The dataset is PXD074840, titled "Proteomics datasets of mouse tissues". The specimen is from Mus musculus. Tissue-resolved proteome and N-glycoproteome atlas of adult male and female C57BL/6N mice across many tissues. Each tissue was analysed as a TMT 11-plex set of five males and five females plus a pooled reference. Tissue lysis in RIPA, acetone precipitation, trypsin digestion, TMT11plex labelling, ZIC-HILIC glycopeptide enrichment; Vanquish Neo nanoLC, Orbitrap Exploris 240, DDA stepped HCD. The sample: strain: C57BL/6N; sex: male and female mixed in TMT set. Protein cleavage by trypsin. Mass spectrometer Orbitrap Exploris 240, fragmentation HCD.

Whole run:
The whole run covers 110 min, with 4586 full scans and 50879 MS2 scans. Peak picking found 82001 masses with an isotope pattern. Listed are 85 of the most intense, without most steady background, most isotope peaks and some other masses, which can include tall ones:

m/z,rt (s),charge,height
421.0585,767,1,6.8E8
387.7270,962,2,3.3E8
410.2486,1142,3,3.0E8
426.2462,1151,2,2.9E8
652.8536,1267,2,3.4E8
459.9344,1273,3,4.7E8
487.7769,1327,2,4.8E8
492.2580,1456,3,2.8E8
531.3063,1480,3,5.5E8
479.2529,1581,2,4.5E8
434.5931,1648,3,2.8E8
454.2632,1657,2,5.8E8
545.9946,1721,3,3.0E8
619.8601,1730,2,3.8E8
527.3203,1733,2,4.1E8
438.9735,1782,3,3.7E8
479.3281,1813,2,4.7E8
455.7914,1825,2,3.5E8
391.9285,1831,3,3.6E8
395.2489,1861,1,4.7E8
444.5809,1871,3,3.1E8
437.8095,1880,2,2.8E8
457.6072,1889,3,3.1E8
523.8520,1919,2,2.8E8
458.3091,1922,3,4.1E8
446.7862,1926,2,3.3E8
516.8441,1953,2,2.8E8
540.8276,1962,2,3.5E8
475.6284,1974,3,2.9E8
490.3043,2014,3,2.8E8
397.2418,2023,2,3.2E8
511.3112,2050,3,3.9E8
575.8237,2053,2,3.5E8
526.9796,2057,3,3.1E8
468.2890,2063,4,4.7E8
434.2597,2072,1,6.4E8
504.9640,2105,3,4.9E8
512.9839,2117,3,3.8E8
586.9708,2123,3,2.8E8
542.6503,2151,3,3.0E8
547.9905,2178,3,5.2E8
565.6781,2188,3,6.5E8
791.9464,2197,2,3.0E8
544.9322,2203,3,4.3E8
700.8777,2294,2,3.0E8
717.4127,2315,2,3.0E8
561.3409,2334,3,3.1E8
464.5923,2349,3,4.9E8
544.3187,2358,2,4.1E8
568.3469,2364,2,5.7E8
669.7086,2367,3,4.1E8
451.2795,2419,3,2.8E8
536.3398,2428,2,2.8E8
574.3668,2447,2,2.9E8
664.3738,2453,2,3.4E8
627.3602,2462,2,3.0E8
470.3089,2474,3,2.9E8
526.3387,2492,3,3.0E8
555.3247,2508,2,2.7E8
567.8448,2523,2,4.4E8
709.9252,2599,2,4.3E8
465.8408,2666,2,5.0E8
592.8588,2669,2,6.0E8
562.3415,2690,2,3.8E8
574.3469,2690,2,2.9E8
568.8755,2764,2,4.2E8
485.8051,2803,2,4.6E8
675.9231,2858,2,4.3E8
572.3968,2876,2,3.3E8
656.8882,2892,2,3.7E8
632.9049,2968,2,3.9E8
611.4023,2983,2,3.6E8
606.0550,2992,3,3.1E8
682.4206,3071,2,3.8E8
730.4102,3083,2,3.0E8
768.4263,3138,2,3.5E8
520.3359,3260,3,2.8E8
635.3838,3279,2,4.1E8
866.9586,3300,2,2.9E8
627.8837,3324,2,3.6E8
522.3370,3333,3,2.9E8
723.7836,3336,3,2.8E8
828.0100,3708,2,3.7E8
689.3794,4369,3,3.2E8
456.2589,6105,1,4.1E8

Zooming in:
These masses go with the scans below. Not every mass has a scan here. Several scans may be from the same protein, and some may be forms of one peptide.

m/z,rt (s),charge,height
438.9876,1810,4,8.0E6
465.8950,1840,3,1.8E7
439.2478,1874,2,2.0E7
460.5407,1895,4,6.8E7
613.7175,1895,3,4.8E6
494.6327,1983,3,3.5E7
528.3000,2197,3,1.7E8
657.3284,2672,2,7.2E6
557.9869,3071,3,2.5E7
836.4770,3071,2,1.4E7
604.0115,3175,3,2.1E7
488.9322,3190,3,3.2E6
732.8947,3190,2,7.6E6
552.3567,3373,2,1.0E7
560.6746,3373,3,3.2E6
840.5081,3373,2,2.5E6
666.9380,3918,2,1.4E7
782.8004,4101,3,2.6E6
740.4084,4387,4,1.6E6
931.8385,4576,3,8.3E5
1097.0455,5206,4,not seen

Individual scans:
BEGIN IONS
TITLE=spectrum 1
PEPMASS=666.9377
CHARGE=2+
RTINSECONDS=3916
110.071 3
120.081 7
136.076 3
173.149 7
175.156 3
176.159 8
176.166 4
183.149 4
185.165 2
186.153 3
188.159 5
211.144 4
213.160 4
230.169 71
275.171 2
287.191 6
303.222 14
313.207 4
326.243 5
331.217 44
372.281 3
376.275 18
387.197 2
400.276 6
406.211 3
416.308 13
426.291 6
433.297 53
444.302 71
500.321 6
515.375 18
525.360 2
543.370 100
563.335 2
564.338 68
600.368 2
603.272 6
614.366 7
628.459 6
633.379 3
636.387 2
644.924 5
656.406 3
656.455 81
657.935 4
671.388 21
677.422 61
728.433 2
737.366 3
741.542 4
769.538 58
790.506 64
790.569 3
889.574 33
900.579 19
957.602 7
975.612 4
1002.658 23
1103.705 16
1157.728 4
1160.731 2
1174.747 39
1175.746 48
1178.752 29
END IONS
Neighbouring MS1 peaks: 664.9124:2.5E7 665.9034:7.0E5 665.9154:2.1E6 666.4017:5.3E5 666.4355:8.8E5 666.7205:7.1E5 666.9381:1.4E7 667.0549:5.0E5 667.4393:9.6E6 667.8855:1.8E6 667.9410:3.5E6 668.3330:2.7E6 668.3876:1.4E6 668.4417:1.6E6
Fragment assignments: {"543.370": "b3", "656.455": "b4", "230.169": "whole tag", "444.302": "b2", "564.338": "y3", "790.506": "y5", "677.422": "y4", "769.538": "b5", "433.297": "y2", "331.217": "b1", "889.574": "y6", "1002.658": "y7", "900.579": "b6", "376.275": "y1", "515.375": "a3", "303.222": "a1", "416.308": "a2", "957.602": "b7", "628.459": "a4", "426.291": "b2-H2O", "326.243": "internal-LVL", "657.935": "p-H2O 2+", "213.160": "internal-LV", "741.542": "a5", "525.360": "b3-H2O", "185.165": "internal-LV-CO"}
What it could be:
1) (+229.16)-TLVLLMGK(+229.16) (confidence 99%)

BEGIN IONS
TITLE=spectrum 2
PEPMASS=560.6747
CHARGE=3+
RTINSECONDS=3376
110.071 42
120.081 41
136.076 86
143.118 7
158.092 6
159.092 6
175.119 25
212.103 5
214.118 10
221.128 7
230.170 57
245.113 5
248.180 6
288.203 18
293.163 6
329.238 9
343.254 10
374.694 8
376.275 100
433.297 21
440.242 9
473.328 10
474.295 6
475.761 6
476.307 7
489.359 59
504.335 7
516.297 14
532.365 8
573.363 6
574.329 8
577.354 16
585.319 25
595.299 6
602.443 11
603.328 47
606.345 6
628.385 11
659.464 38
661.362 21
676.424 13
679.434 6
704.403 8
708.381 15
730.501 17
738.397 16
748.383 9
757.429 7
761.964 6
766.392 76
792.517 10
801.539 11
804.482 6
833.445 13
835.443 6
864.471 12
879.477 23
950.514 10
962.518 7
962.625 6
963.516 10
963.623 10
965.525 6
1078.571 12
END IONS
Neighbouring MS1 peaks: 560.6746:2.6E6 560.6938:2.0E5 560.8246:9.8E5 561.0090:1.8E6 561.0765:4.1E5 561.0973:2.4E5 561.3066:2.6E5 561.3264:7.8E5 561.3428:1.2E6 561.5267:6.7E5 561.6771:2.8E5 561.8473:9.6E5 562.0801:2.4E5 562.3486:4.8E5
Fragment assignments: {"376.275": "y1", "136.076": "immonium Y", "766.392": "b5", "489.359": "y2", "230.170": "whole tag", "603.328": "b4", "659.464": "y4", "585.319": "b4-H2O", "879.477": "b6", "730.501": "y5", "738.397": "a5", "516.297": "b3", "1078.571": "b9", "801.539": "y6", "602.443": "y3", "950.514": "b7", "748.383": "b5-H2O"}
What it could be:
1) (+229.16)-TGQSYLAAGLLK(+229.16) (confidence 99%)

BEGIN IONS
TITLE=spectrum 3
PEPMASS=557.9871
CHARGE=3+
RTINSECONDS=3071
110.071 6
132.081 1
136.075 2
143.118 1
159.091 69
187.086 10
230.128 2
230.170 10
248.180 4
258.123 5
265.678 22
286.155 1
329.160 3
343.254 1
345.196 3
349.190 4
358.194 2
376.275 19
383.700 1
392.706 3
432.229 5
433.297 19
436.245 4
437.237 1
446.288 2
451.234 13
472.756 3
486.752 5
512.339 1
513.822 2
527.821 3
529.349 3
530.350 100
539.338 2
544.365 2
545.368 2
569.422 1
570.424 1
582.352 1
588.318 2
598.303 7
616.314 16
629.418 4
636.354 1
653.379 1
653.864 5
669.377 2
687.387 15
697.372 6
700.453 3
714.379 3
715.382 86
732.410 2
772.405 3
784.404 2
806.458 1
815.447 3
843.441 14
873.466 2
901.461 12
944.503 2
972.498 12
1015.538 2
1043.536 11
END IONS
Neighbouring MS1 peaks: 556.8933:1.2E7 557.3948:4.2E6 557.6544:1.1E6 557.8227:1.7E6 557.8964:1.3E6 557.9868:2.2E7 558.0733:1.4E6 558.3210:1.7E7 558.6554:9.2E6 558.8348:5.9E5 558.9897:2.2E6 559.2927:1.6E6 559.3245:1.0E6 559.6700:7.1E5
Fragment assignments: {"530.350": "y3", "715.382": "b5", "159.091": "immonium W", "265.678": "y3 2+", "433.297": "y2", "376.275": "y1", "616.314": "b4", "687.387": "a5", "972.498": "b7", "901.461": "b6", "1043.536": "b8", "230.170": "whole tag", "598.303": "b4-H2O", "697.372": "b5-H2O", "432.229": "b2", "258.123": "internal-WA", "629.418": "y4", "700.453": "y5", "345.196": "b1", "329.160": "internal-WAA", "230.128": "internal-WA-CO", "873.466": "a6", "944.503": "a7", "1015.538": "a8", "588.318": "a4", "512.339": "y3-H2O", "286.155": "internal-VW"}
What it could be:
1) (+229.16)-DSPSVWAAVPGK(+229.16) (confidence 99%)

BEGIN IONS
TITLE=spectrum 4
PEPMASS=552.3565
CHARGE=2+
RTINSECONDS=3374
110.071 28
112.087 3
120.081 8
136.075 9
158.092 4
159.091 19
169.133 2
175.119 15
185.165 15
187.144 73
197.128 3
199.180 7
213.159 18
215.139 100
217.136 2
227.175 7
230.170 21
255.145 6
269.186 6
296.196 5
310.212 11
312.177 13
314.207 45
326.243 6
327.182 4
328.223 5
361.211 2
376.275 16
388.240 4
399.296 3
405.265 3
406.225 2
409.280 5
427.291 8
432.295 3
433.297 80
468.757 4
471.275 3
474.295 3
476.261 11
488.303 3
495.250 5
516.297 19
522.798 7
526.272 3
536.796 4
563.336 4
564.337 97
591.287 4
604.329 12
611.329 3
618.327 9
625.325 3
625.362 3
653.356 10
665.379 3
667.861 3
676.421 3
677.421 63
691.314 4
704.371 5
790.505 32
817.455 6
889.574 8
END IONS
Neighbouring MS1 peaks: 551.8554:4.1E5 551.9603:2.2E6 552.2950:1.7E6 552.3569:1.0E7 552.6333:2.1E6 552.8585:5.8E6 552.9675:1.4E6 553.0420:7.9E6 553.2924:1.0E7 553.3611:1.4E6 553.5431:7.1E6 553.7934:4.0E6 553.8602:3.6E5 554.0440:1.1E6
Relative to scan 1, the neutral mass is about 229.16 Da lighter. Shared peaks include scan 1's y1, y2, y3, y4, y5 and y6. Shifted by that mass: scan 1's b2 to 215.139, b3 to 314.207, b4 to 427.291.
Fragment assignments: {"215.139": "b2", "564.337": "y3", "433.297": "y2", "187.144": "a2", "677.421": "y4", "314.207": "b3", "790.505": "y5", "230.170": "whole tag", "213.159": "internal-LV", "376.275": "y1", "185.165": "internal-LV-CO", "427.291": "b4", "889.574": "y6", "199.180": "internal-LL-CO", "227.175": "internal-LL", "326.243": "internal-LVL", "296.196": "b3-H2O", "409.280": "b4-H2O", "197.128": "b2-H2O", "399.296": "a4"}
What it could be:
1) TLVLLMGK(+229.16) (confidence 99%)

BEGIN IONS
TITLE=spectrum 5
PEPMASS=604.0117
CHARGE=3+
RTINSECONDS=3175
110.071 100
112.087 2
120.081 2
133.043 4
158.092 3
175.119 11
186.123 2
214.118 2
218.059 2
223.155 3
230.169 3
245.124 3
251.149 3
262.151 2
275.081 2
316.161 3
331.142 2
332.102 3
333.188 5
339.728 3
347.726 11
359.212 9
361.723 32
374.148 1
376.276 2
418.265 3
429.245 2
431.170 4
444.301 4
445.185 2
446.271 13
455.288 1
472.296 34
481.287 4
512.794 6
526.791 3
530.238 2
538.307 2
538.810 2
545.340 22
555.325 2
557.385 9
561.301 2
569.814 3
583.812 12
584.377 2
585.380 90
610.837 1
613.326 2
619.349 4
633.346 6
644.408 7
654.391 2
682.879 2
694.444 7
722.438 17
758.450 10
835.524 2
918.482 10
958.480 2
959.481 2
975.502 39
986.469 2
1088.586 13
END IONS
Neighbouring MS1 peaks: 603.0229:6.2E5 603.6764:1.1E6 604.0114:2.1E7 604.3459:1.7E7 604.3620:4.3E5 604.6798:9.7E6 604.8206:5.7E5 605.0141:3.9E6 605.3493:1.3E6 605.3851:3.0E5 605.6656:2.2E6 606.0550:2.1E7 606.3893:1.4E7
Fragment assignments: {"110.071": "immonium H", "585.380": "b3", "975.502": "y9", "472.296": "b2", "361.723": "b4 2+", "545.340": "y5", "722.438": "b4", "1088.586": "y10", "446.271": "y4", "583.812": "b8 2+", "175.119": "y1", "758.450": "y7", "918.482": "y8", "557.385": "a3", "359.212": "b1", "644.408": "y6", "694.444": "a4", "633.346": "b9 2+", "333.188": "y3", "133.043": "immonium C(cam)", "431.170": "internal-GC(+57.02)NV", "444.301": "a2", "418.265": "b5 2+", "245.124": "y2-NH3", "316.161": "y3-NH3", "230.169": "whole tag", "251.149": "internal-LH", "526.791": "b7 2+", "223.155": "internal-LH-CO", "332.102": "internal-GC(+57.02)N", "158.092": "y1-NH3", "262.151": "y2", "275.081": "internal-C(+57.02)N", "835.524": "b5", "331.142": "internal-LGC(+57.02)", "445.185": "internal-LGC(+57.02)N", "429.245": "y4-NH3", "959.481": "y9-NH3 isotope", "613.326": "y11 2+", "214.118": "internal-NV", "958.480": "y9-NH3", "112.087": "immonium R-NH3", "186.123": "internal-NV-CO", "682.879": "b10 2+", "218.059": "internal-GC(+57.02)", "374.148": "internal-C(+57.02)NV"}
What it could be:
1) (+229.16)-ELLHLGC(+57.02)NVVIASR (confidence 99%)

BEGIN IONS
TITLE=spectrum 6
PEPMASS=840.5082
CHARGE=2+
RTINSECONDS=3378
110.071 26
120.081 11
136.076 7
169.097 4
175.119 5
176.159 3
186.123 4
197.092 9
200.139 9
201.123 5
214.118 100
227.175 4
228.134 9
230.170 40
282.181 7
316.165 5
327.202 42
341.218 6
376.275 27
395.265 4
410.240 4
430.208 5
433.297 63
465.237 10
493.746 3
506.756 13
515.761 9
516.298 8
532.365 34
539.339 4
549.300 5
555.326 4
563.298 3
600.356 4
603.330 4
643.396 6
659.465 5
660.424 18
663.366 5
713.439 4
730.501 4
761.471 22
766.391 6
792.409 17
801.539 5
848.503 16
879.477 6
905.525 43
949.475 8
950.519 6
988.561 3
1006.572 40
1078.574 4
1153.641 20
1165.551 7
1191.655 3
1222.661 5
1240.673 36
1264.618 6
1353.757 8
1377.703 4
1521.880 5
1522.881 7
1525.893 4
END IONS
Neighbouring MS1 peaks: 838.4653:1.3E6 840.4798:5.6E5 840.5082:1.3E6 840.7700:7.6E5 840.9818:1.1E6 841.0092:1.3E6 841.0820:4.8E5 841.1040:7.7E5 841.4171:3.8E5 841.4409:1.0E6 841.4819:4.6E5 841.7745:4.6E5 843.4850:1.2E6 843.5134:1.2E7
Same neutral mass as scan 2, at another charge and at about the same time. The peaks in common include scan 2's b5, b6, b7, b9, y1, y4, y5 and y6.
Fragment assignments: {"230.170": "whole tag", "376.275": "y1", "516.298": "b3", "136.076": "immonium Y", "879.477": "b6", "766.391": "b5", "950.519": "b7", "801.539": "y6", "659.465": "y4", "1078.574": "b9", "730.501": "y5", "603.330": "b4", "1191.655": "b10"}
What it could be:
1) (+229.16)-TGQSYLAAGLLK(+229.16) (confidence 90%)

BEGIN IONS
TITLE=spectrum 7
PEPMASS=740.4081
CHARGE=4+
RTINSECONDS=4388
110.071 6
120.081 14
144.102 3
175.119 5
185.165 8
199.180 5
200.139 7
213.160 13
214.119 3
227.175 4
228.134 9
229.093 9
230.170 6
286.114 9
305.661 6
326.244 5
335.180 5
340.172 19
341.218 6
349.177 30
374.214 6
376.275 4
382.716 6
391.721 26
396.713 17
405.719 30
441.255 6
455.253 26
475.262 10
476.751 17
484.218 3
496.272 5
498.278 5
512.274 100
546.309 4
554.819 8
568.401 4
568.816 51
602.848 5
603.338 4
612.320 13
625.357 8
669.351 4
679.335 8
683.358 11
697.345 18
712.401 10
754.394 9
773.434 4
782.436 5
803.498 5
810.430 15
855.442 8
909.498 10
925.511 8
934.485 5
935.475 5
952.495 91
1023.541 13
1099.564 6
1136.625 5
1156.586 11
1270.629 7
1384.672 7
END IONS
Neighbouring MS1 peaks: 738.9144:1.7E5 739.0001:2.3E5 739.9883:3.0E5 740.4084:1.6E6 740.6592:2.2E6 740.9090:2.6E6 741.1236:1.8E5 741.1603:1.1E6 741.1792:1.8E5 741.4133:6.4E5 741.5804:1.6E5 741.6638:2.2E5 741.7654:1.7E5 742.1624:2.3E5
Fragment assignments: {"512.274": "b8 2+", "952.495": "y10", "568.816": "b9 2+", "349.177": "b5 2+", "405.719": "b6 2+", "455.253": "b7 2+", "340.172": "b5-H2O 2+", "697.345": "b5", "396.713": "b6-H2O 2+", "476.751": "y10 2+", "810.430": "b6", "120.081": "immonium F", "1023.541": "b8", "612.320": "y6", "213.160": "internal-IV", "683.358": "y7", "1156.586": "y12", "909.498": "b7", "475.262": "y5", "229.093": "internal-NN", "228.134": "internal-NI", "286.114": "internal-NNG", "754.394": "y8", "185.165": "internal-IV-CO", "855.442": "y9", "625.357": "b10 2+", "679.335": "b5-H2O", "200.139": "internal-NI-CO", "1384.672": "y14", "1270.629": "y13", "305.661": "b4 2+", "341.218": "internal-NII", "110.071": "immonium H", "1099.564": "y11", "374.214": "y4", "230.170": "whole tag", "1136.625": "b9", "935.475": "y10-NH3", "326.244": "internal-IIV", "934.485": "y10-H2O", "496.272": "b2", "782.436": "a6", "175.119": "y1", "199.180": "internal-II-CO", "227.175": "internal-II", "669.351": "a5", "214.119": "internal-VN"}
What it could be:
1) (+229.16)-EHGGSIVNIIVLLNNGFPTAAHTGAAR (confidence 99%)

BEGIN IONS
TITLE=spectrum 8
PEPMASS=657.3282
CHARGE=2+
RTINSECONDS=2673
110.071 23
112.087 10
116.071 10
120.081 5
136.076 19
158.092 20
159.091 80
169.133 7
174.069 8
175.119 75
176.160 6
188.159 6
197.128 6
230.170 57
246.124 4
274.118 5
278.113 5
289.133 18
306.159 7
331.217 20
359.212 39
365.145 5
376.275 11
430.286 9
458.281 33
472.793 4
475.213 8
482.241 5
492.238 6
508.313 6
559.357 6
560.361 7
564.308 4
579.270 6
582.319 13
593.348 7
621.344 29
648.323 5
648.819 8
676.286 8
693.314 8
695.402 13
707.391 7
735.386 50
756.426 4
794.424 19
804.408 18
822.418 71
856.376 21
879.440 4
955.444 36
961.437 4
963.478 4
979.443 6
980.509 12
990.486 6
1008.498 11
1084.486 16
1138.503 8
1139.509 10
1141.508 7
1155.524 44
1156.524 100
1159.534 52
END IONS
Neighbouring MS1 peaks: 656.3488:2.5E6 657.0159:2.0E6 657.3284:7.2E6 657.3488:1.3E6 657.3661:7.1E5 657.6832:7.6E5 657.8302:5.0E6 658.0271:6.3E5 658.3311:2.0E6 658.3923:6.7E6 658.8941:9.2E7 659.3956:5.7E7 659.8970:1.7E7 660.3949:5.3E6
Fragment assignments: {"159.091": "immonium W", "175.119": "y1", "822.418": "b5", "230.170": "whole tag", "735.386": "b4", "359.212": "b1", "955.444": "y7", "458.281": "b2", "621.344": "b3", "856.376": "y6", "158.092": "y1-NH3", "331.217": "a1", "136.076": "immonium Y", "794.424": "a5", "289.133": "y2-NH3", "804.408": "b5-H2O", "980.509": "a6", "1008.498": "b6", "112.087": "immonium R-NH3", "430.286": "a2", "475.213": "y3-NH3", "693.314": "y5", "676.286": "y5-NH3", "648.819": "p-NH3 2+", "593.348": "a3", "707.391": "a4", "306.159": "y2", "492.238": "y3", "990.486": "b6-H2O", "579.270": "y4", "648.323": "p-H2O 2+", "274.118": "internal-SW", "365.145": "internal-YNS", "278.113": "internal-YN", "246.124": "internal-SW-CO"}
What it could be:
1) (+229.16)-EVYNSWMR (confidence 99%)

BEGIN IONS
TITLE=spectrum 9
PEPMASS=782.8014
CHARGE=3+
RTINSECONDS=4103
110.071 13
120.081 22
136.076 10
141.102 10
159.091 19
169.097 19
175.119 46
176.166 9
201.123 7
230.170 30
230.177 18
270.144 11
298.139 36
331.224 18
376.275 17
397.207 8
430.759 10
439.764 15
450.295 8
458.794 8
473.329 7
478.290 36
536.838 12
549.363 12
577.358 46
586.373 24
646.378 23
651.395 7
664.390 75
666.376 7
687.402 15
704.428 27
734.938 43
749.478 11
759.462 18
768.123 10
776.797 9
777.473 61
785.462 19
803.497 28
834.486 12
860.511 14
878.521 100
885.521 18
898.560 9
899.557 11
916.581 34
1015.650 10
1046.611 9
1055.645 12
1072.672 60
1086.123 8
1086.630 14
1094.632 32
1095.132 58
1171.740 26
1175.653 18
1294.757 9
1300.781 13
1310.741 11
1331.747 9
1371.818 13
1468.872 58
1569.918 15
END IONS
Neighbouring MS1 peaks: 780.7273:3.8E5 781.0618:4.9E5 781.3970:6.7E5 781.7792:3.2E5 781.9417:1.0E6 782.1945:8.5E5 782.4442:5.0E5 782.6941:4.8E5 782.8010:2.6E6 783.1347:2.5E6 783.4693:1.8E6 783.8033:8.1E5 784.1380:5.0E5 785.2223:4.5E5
Fragment assignments: {"878.521": "b6", "664.390": "b4", "777.473": "b5", "1072.672": "y8", "1468.872": "y12", "175.119": "y1", "577.358": "b3", "734.938": "y12 2+", "478.290": "b2", "298.139": "internal-PAE", "916.581": "y6", "230.170": "whole tag", "803.497": "y5", "704.428": "y4", "1171.740": "y9", "586.373": "y9 2+", "646.378": "b4-H2O", "120.081": "immonium F", "785.462": "y13 2+", "169.097": "internal-PA", "1175.653": "b9", "759.462": "b5-H2O", "885.521": "y15 2+", "687.402": "y4-NH3", "1569.918": "y13", "860.511": "b6-H2O", "1371.818": "y11", "1300.781": "y10", "1055.645": "y8-NH3", "536.838": "y8 2+", "549.363": "a3", "899.557": "y6-NH3", "749.478": "a5", "270.144": "internal-TPA", "141.102": "internal-PA-CO", "1015.650": "y7", "1331.747": "b11", "776.797": "p-H2O 3+", "1046.611": "b8", "458.794": "y6 2+", "397.207": "internal-PAEV", "450.295": "a2", "201.123": "internal-SI"}
What it could be:
1) (+229.16)-TFVSITPAEVGVLVGK(+229.16)DR (confidence 99%)

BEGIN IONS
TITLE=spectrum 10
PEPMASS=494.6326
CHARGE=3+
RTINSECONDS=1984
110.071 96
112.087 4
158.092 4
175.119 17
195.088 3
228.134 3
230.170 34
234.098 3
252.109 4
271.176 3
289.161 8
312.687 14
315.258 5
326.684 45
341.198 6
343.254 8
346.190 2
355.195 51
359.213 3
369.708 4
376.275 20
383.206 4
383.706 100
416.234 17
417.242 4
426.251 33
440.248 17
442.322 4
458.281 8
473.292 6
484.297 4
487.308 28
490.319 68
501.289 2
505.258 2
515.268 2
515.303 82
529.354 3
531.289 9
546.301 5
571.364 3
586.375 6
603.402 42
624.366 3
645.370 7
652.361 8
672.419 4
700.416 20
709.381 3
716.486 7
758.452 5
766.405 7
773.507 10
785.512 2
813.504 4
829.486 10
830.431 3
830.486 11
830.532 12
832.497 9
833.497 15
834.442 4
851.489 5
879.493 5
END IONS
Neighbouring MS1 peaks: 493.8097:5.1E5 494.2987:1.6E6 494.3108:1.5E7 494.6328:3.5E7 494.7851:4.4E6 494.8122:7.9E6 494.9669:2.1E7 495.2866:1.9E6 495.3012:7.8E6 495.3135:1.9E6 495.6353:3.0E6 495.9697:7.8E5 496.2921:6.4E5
Fragment assignments: {"383.706": "b6 2+", "110.071": "immonium H", "515.303": "b3", "490.319": "y2", "355.195": "b5 2+", "326.684": "b4 2+", "603.402": "y3", "230.170": "whole tag", "487.308": "a3", "376.275": "y1", "440.248": "b7 2+", "416.234": "b2", "830.532": "y6", "773.507": "y5", "652.361": "b4", "766.405": "b6", "716.486": "y4", "586.375": "y3-NH3", "473.292": "y2-NH3", "879.493": "b7", "851.489": "a7", "484.297": "y7 2+", "252.109": "internal-HGG", "813.504": "y6-NH3", "228.134": "internal-IN", "195.088": "internal-HG", "624.366": "a4", "359.213": "b1", "709.381": "b5", "346.190": "b5-H2O 2+"}
What it could be:
1) (+229.16)-EGVHGGLINK(+229.16) (confidence 99%)
Probable co-eluting peptide: (+229.16)-IVSGNLR [z=2] - y1 175.119, b2 442.322, b3 529.354, y5 546.301, y6 645.370, b5 700.416

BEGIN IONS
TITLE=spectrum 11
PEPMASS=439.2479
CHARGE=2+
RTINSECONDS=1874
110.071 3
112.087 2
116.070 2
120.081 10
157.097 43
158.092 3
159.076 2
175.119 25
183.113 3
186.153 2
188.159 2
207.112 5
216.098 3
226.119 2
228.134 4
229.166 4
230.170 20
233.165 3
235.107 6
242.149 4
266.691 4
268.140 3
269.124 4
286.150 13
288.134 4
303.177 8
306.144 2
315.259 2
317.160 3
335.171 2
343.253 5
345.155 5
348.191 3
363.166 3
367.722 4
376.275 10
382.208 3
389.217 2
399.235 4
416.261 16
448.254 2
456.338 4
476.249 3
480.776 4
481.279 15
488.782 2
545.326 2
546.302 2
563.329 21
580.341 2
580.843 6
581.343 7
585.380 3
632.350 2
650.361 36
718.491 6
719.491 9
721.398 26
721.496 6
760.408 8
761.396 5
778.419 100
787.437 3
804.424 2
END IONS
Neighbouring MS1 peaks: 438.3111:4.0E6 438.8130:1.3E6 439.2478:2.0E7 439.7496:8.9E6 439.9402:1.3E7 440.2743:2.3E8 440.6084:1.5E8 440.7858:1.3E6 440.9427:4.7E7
Fragment assignments: nothing assigned
What it could be: unassigned

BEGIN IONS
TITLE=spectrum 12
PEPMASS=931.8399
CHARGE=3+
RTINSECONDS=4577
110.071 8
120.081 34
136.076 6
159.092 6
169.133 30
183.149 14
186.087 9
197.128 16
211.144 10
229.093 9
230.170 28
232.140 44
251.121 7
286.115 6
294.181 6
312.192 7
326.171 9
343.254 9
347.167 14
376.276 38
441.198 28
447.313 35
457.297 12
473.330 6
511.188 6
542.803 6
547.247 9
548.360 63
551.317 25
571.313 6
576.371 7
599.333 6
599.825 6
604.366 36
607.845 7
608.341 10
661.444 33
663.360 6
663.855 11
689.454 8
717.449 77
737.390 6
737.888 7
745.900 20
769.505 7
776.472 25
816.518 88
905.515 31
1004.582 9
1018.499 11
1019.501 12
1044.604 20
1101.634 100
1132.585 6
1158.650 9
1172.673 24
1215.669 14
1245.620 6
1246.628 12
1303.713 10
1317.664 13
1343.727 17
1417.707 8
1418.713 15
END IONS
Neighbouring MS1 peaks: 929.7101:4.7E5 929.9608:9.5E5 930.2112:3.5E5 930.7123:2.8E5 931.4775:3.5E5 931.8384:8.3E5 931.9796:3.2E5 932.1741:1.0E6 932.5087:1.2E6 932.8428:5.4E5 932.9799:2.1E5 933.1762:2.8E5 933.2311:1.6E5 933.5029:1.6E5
Fragment assignments: {"1101.634": "b8", "816.518": "b5", "717.449": "b4", "548.360": "y3", "376.276": "y1", "604.366": "b3", "447.313": "y2", "120.081": "immonium F", "661.444": "y4", "905.515": "y6", "169.133": "internal-PV-CO", "230.170": "whole tag", "441.198": "internal-PVED", "776.472": "y5", "551.317": "y8 2+", "1172.673": "y9", "1044.604": "b7", "1343.727": "b11", "197.128": "internal-PV", "1215.669": "b10", "457.297": "b2", "1303.713": "y10", "186.087": "internal-GQ", "229.093": "internal-NN", "1158.650": "b9", "1004.582": "y7", "343.254": "b1", "326.171": "internal-PVE", "689.454": "a4", "576.371": "a3", "542.803": "y8-NH3 2+", "286.115": "internal-NNG"}
What it could be:
1) (+229.16)-INFLVNNGGGQFMAPVEDITAK(+229.16) (confidence 99%)

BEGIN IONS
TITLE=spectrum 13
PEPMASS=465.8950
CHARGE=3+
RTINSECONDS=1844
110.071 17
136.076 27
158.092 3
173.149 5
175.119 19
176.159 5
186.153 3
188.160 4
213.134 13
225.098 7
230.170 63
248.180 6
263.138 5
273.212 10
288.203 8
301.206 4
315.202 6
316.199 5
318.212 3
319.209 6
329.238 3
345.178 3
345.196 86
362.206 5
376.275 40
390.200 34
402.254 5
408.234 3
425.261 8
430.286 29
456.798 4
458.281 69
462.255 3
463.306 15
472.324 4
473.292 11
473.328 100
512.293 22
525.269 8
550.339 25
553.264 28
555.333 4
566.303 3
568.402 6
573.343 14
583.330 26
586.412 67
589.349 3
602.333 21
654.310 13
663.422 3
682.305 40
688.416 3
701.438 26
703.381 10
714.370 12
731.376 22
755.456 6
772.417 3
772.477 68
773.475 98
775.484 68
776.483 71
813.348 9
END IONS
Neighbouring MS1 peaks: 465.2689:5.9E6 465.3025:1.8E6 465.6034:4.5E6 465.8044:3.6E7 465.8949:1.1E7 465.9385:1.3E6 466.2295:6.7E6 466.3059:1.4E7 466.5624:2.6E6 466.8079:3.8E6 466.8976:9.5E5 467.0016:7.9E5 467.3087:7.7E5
Fragment assignments: {"230.170": "whole tag", "682.305": "b3", "390.200": "b1", "553.264": "b2", "136.076": "immonium Y", "583.330": "y5", "512.293": "y4", "175.119": "y1", "110.071": "immonium H", "654.310": "a3", "213.134": "y3 2+", "714.370": "y6", "813.348": "b4", "288.203": "y2", "425.261": "y3", "525.269": "a2", "362.206": "a1", "158.092": "y1-NH3", "408.234": "y3-NH3", "566.303": "y5-NH3"}
What it could be:
1) (+229.16)-C(+57.02)YEMASHLR (confidence 99%)

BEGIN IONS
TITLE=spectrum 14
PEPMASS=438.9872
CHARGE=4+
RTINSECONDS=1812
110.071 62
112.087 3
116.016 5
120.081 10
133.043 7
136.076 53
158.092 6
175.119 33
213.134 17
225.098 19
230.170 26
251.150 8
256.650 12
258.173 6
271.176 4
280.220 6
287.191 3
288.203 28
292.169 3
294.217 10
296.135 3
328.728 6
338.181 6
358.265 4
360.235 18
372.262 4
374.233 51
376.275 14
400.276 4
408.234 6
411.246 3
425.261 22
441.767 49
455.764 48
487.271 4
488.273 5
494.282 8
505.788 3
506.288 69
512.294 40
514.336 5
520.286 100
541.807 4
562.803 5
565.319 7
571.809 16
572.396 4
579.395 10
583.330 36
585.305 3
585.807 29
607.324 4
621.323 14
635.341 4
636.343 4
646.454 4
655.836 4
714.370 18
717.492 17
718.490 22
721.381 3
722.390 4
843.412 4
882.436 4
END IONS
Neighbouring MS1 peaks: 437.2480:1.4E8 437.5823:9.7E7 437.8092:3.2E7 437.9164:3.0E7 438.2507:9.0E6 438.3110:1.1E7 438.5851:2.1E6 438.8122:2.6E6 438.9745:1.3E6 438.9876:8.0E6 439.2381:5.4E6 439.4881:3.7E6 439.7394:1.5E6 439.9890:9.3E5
Compared with scan 13, this peptide measures about 357.26 Da heavier. The peaks in common include scan 13's y1, y2, y3, y3 2+, y4, y5 and y6.
Fragment assignments: {"520.286": "b4 2+", "110.071": "immonium H", "136.076": "immonium Y", "374.233": "b2 2+", "455.764": "b3 2+", "512.294": "y4", "583.330": "y5", "175.119": "y1", "585.807": "b5 2+", "288.203": "y2", "230.170": "whole tag", "425.261": "y3", "225.098": "internal-SH", "714.370": "y6", "213.134": "y3 2+", "621.323": "b6 2+", "256.650": "y4 2+", "294.217": "b1 2+", "494.282": "y4-H2O", "251.150": "internal-HL", "565.319": "y5-H2O", "133.043": "immonium C(cam)", "408.234": "y3-NH3", "338.181": "internal-SHL", "158.092": "y1-NH3", "843.412": "y7", "655.836": "b7-H2O 2+", "271.176": "y2-NH3", "292.169": "y5 2+", "296.135": "internal-ASH", "112.087": "immonium R-NH3"}
What it could be:
1) (+229.16)-K(+229.16)C(+57.02)YEMASHLR (confidence 99%)

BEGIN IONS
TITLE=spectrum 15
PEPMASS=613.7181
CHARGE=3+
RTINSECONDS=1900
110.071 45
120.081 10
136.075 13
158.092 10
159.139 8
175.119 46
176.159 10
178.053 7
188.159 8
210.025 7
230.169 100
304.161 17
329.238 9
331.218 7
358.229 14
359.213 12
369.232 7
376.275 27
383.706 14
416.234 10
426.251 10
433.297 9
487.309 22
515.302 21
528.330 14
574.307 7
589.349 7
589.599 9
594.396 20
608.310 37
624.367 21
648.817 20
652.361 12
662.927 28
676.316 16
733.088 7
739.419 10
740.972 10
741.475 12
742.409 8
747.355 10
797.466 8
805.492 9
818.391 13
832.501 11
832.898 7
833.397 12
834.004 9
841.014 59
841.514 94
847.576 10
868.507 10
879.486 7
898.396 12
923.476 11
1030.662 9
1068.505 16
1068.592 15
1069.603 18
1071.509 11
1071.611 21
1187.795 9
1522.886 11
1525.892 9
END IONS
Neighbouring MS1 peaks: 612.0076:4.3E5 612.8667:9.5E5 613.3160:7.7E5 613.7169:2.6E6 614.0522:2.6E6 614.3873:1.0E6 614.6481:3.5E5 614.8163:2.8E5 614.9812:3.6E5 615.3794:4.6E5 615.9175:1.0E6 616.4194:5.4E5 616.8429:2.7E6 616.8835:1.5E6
Compared with scan 10, this peptide measures about 357.26 Da heavier. The peaks in common include that scan's b1, b2, b3, b4, b6 2+, b7 and y1. Shifted by that mass, divided by the ion's charge: that scan's y2 to 847.576 (y3 here), y6 to 1187.795 (y7 here), y7 2+ to 662.927 (y8 2+ here).
Fragment assignments: {"230.169": "whole tag", "110.071": "immonium H", "662.927": "y8 2+", "376.275": "y1", "487.309": "a3", "515.302": "b3", "624.367": "a4", "594.396": "y7 2+", "383.706": "b6 2+", "359.213": "b1", "652.361": "b4", "741.475": "y10 2+ isotope", "416.234": "b2", "740.972": "y10 2+", "847.576": "y3", "1187.795": "y7", "331.218": "a1", "879.486": "b7"}
What it could be:
1) (+229.16)-EGVHGGLINK(+229.16)K(+229.16) (confidence 99%)

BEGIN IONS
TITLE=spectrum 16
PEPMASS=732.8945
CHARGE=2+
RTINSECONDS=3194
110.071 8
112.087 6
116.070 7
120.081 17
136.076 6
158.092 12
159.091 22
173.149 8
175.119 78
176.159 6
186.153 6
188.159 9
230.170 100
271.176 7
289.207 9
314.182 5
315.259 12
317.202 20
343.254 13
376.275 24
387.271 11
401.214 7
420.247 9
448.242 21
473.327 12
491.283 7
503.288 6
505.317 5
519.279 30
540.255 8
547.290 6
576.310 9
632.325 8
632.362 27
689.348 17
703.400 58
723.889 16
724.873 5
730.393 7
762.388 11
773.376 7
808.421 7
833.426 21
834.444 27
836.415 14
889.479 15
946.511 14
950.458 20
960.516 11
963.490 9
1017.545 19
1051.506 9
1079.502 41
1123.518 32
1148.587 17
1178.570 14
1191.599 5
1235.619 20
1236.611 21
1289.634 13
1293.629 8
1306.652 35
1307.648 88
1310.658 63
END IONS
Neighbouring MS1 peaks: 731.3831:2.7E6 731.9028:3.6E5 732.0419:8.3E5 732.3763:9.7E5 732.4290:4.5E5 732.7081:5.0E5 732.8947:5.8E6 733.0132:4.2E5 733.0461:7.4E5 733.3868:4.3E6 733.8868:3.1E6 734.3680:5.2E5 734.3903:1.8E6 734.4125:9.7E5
Fragment assignments: {"230.170": "whole tag", "175.119": "y1", "703.400": "b5", "519.279": "b3", "632.362": "b4", "159.091": "immonium W", "448.242": "b2", "833.426": "y8", "317.202": "b1", "1017.545": "y10", "1148.587": "y11", "723.889": "p-H2O 2+", "889.479": "b6", "946.511": "y9", "158.092": "y1-NH3", "960.516": "b7", "762.388": "y7", "420.247": "a2", "576.310": "y6", "289.207": "a1", "491.283": "a3", "401.214": "y4-NH3", "112.087": "immonium R-NH3", "314.182": "y3-NH3", "1191.599": "b10"}
What it could be:
1) (+229.16)-SMALAWASSGVR (confidence 99%)
Probable co-eluting peptide: (+229.16)-LC(+57.02)EGFNEVLR [z=2] - y3 387.271, b2 503.288, b3 632.325, b4 689.348, y7 834.444, b5 836.415, b6 950.458, y8 963.490, b7 1079.502, y9 1123.518, b8 1178.570

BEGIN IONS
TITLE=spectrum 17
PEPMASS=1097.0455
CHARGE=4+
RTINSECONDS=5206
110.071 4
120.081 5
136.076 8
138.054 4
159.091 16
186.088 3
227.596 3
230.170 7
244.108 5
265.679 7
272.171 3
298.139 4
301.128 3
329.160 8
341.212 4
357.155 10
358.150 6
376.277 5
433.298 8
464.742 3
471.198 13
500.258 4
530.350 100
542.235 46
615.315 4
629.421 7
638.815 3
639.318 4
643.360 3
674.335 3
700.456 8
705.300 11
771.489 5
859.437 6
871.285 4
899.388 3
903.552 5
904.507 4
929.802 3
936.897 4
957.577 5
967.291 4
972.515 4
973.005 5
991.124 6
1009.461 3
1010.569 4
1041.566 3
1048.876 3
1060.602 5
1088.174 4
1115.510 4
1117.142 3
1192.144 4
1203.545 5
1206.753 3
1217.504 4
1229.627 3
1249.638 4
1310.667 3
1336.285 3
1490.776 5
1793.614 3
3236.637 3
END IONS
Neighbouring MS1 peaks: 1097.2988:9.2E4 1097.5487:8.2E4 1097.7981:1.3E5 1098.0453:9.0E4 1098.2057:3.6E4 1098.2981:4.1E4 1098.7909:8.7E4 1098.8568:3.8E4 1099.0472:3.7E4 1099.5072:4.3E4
Compared with scan 3, this peptide measures about 2713.21 Da heavier. Recurring here: scan 3's y1, y2, y3, y3 2+, y4 and y5.
Fragment assignments: {"530.350": "y3", "542.235": "b5", "159.091": "immonium W", "471.198": "b4", "705.300": "b6", "357.155": "b3", "136.076": "immonium Y", "700.456": "y5", "433.298": "y2", "329.160": "a3", "629.421": "y4", "230.170": "whole tag", "265.679": "y3 2+", "358.150": "internal-GWN", "244.108": "internal-GW", "376.277": "y1", "771.489": "y6", "957.577": "y7", "1010.569": "y15 2+", "1115.510": "b10-H2O", "186.088": "internal-NA", "301.128": "internal-WN"}
What it could be:
1) (+42.01)-AGWNAYIDSLMADGTC(+57.02)QDAAIVGYK(+229.16)DSPSVWAAVPGK(+229.16) (confidence 90%)

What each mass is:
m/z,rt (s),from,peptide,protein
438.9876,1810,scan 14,(+229.16)-K(+229.16)C(+57.02)YEMASHLR,Pfn1
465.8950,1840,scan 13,(+229.16)-C(+57.02)YEMASHLR,Pfn1
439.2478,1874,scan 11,unknown,-
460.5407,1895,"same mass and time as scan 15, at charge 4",(+229.16)-EGVHGGLINK(+229.16)K(+229.16),Pfn1
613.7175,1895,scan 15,(+229.16)-EGVHGGLINK(+229.16)K(+229.16),Pfn1
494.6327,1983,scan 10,(+229.16)-EGVHGGLINK(+229.16),Pfn1
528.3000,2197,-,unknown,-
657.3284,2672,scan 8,(+229.16)-EVYNSWMR,Pecr
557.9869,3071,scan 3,(+229.16)-DSPSVWAAVPGK(+229.16),Pfn1
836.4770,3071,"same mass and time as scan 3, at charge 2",(+229.16)-DSPSVWAAVPGK(+229.16),Pfn1
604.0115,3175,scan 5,(+229.16)-ELLHLGC(+57.02)NVVIASR,Pecr
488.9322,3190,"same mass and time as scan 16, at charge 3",(+229.16)-SMALAWASSGVR,Pecr
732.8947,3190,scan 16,(+229.16)-SMALAWASSGVR,Pecr
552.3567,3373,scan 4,TLVLLMGK(+229.16),Pfn1
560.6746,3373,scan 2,(+229.16)-TGQSYLAAGLLK(+229.16),Pecr
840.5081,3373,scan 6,(+229.16)-TGQSYLAAGLLK(+229.16),Pecr
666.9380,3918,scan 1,(+229.16)-TLVLLMGK(+229.16),Pfn1
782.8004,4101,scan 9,(+229.16)-TFVSITPAEVGVLVGK(+229.16)DR,Pfn1
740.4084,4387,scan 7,(+229.16)-EHGGSIVNIIVLLNNGFPTAAHTGAAR,Pecr
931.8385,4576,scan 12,(+229.16)-INFLVNNGGGQFMAPVEDITAK(+229.16),Pecr
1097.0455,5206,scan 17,(+42.01)-AGWNAYIDSLMADGTC(+57.02)QDAAIVGYK(+229.16)DSPSVWAAVPGK(+229.16),Pfn1

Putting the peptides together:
- Scans 1, 3, 4, 9, 10, 13, 14, 15 and 17: 8 peptides of Profilin-1 (Pfn1, P62962). These scans cover residues 2-56 and 109-136 of its 140 residues.
- Scans 2, 5, 6, 7, 8, 12 and 16: 6 peptides of Peroxisomal trans-2-enoyl-CoA reductase (Pecr, Q99MZ7). These scans cover residues 6-17, 37-50, 101-122, 141-175 and 184-195 of its 303 residues.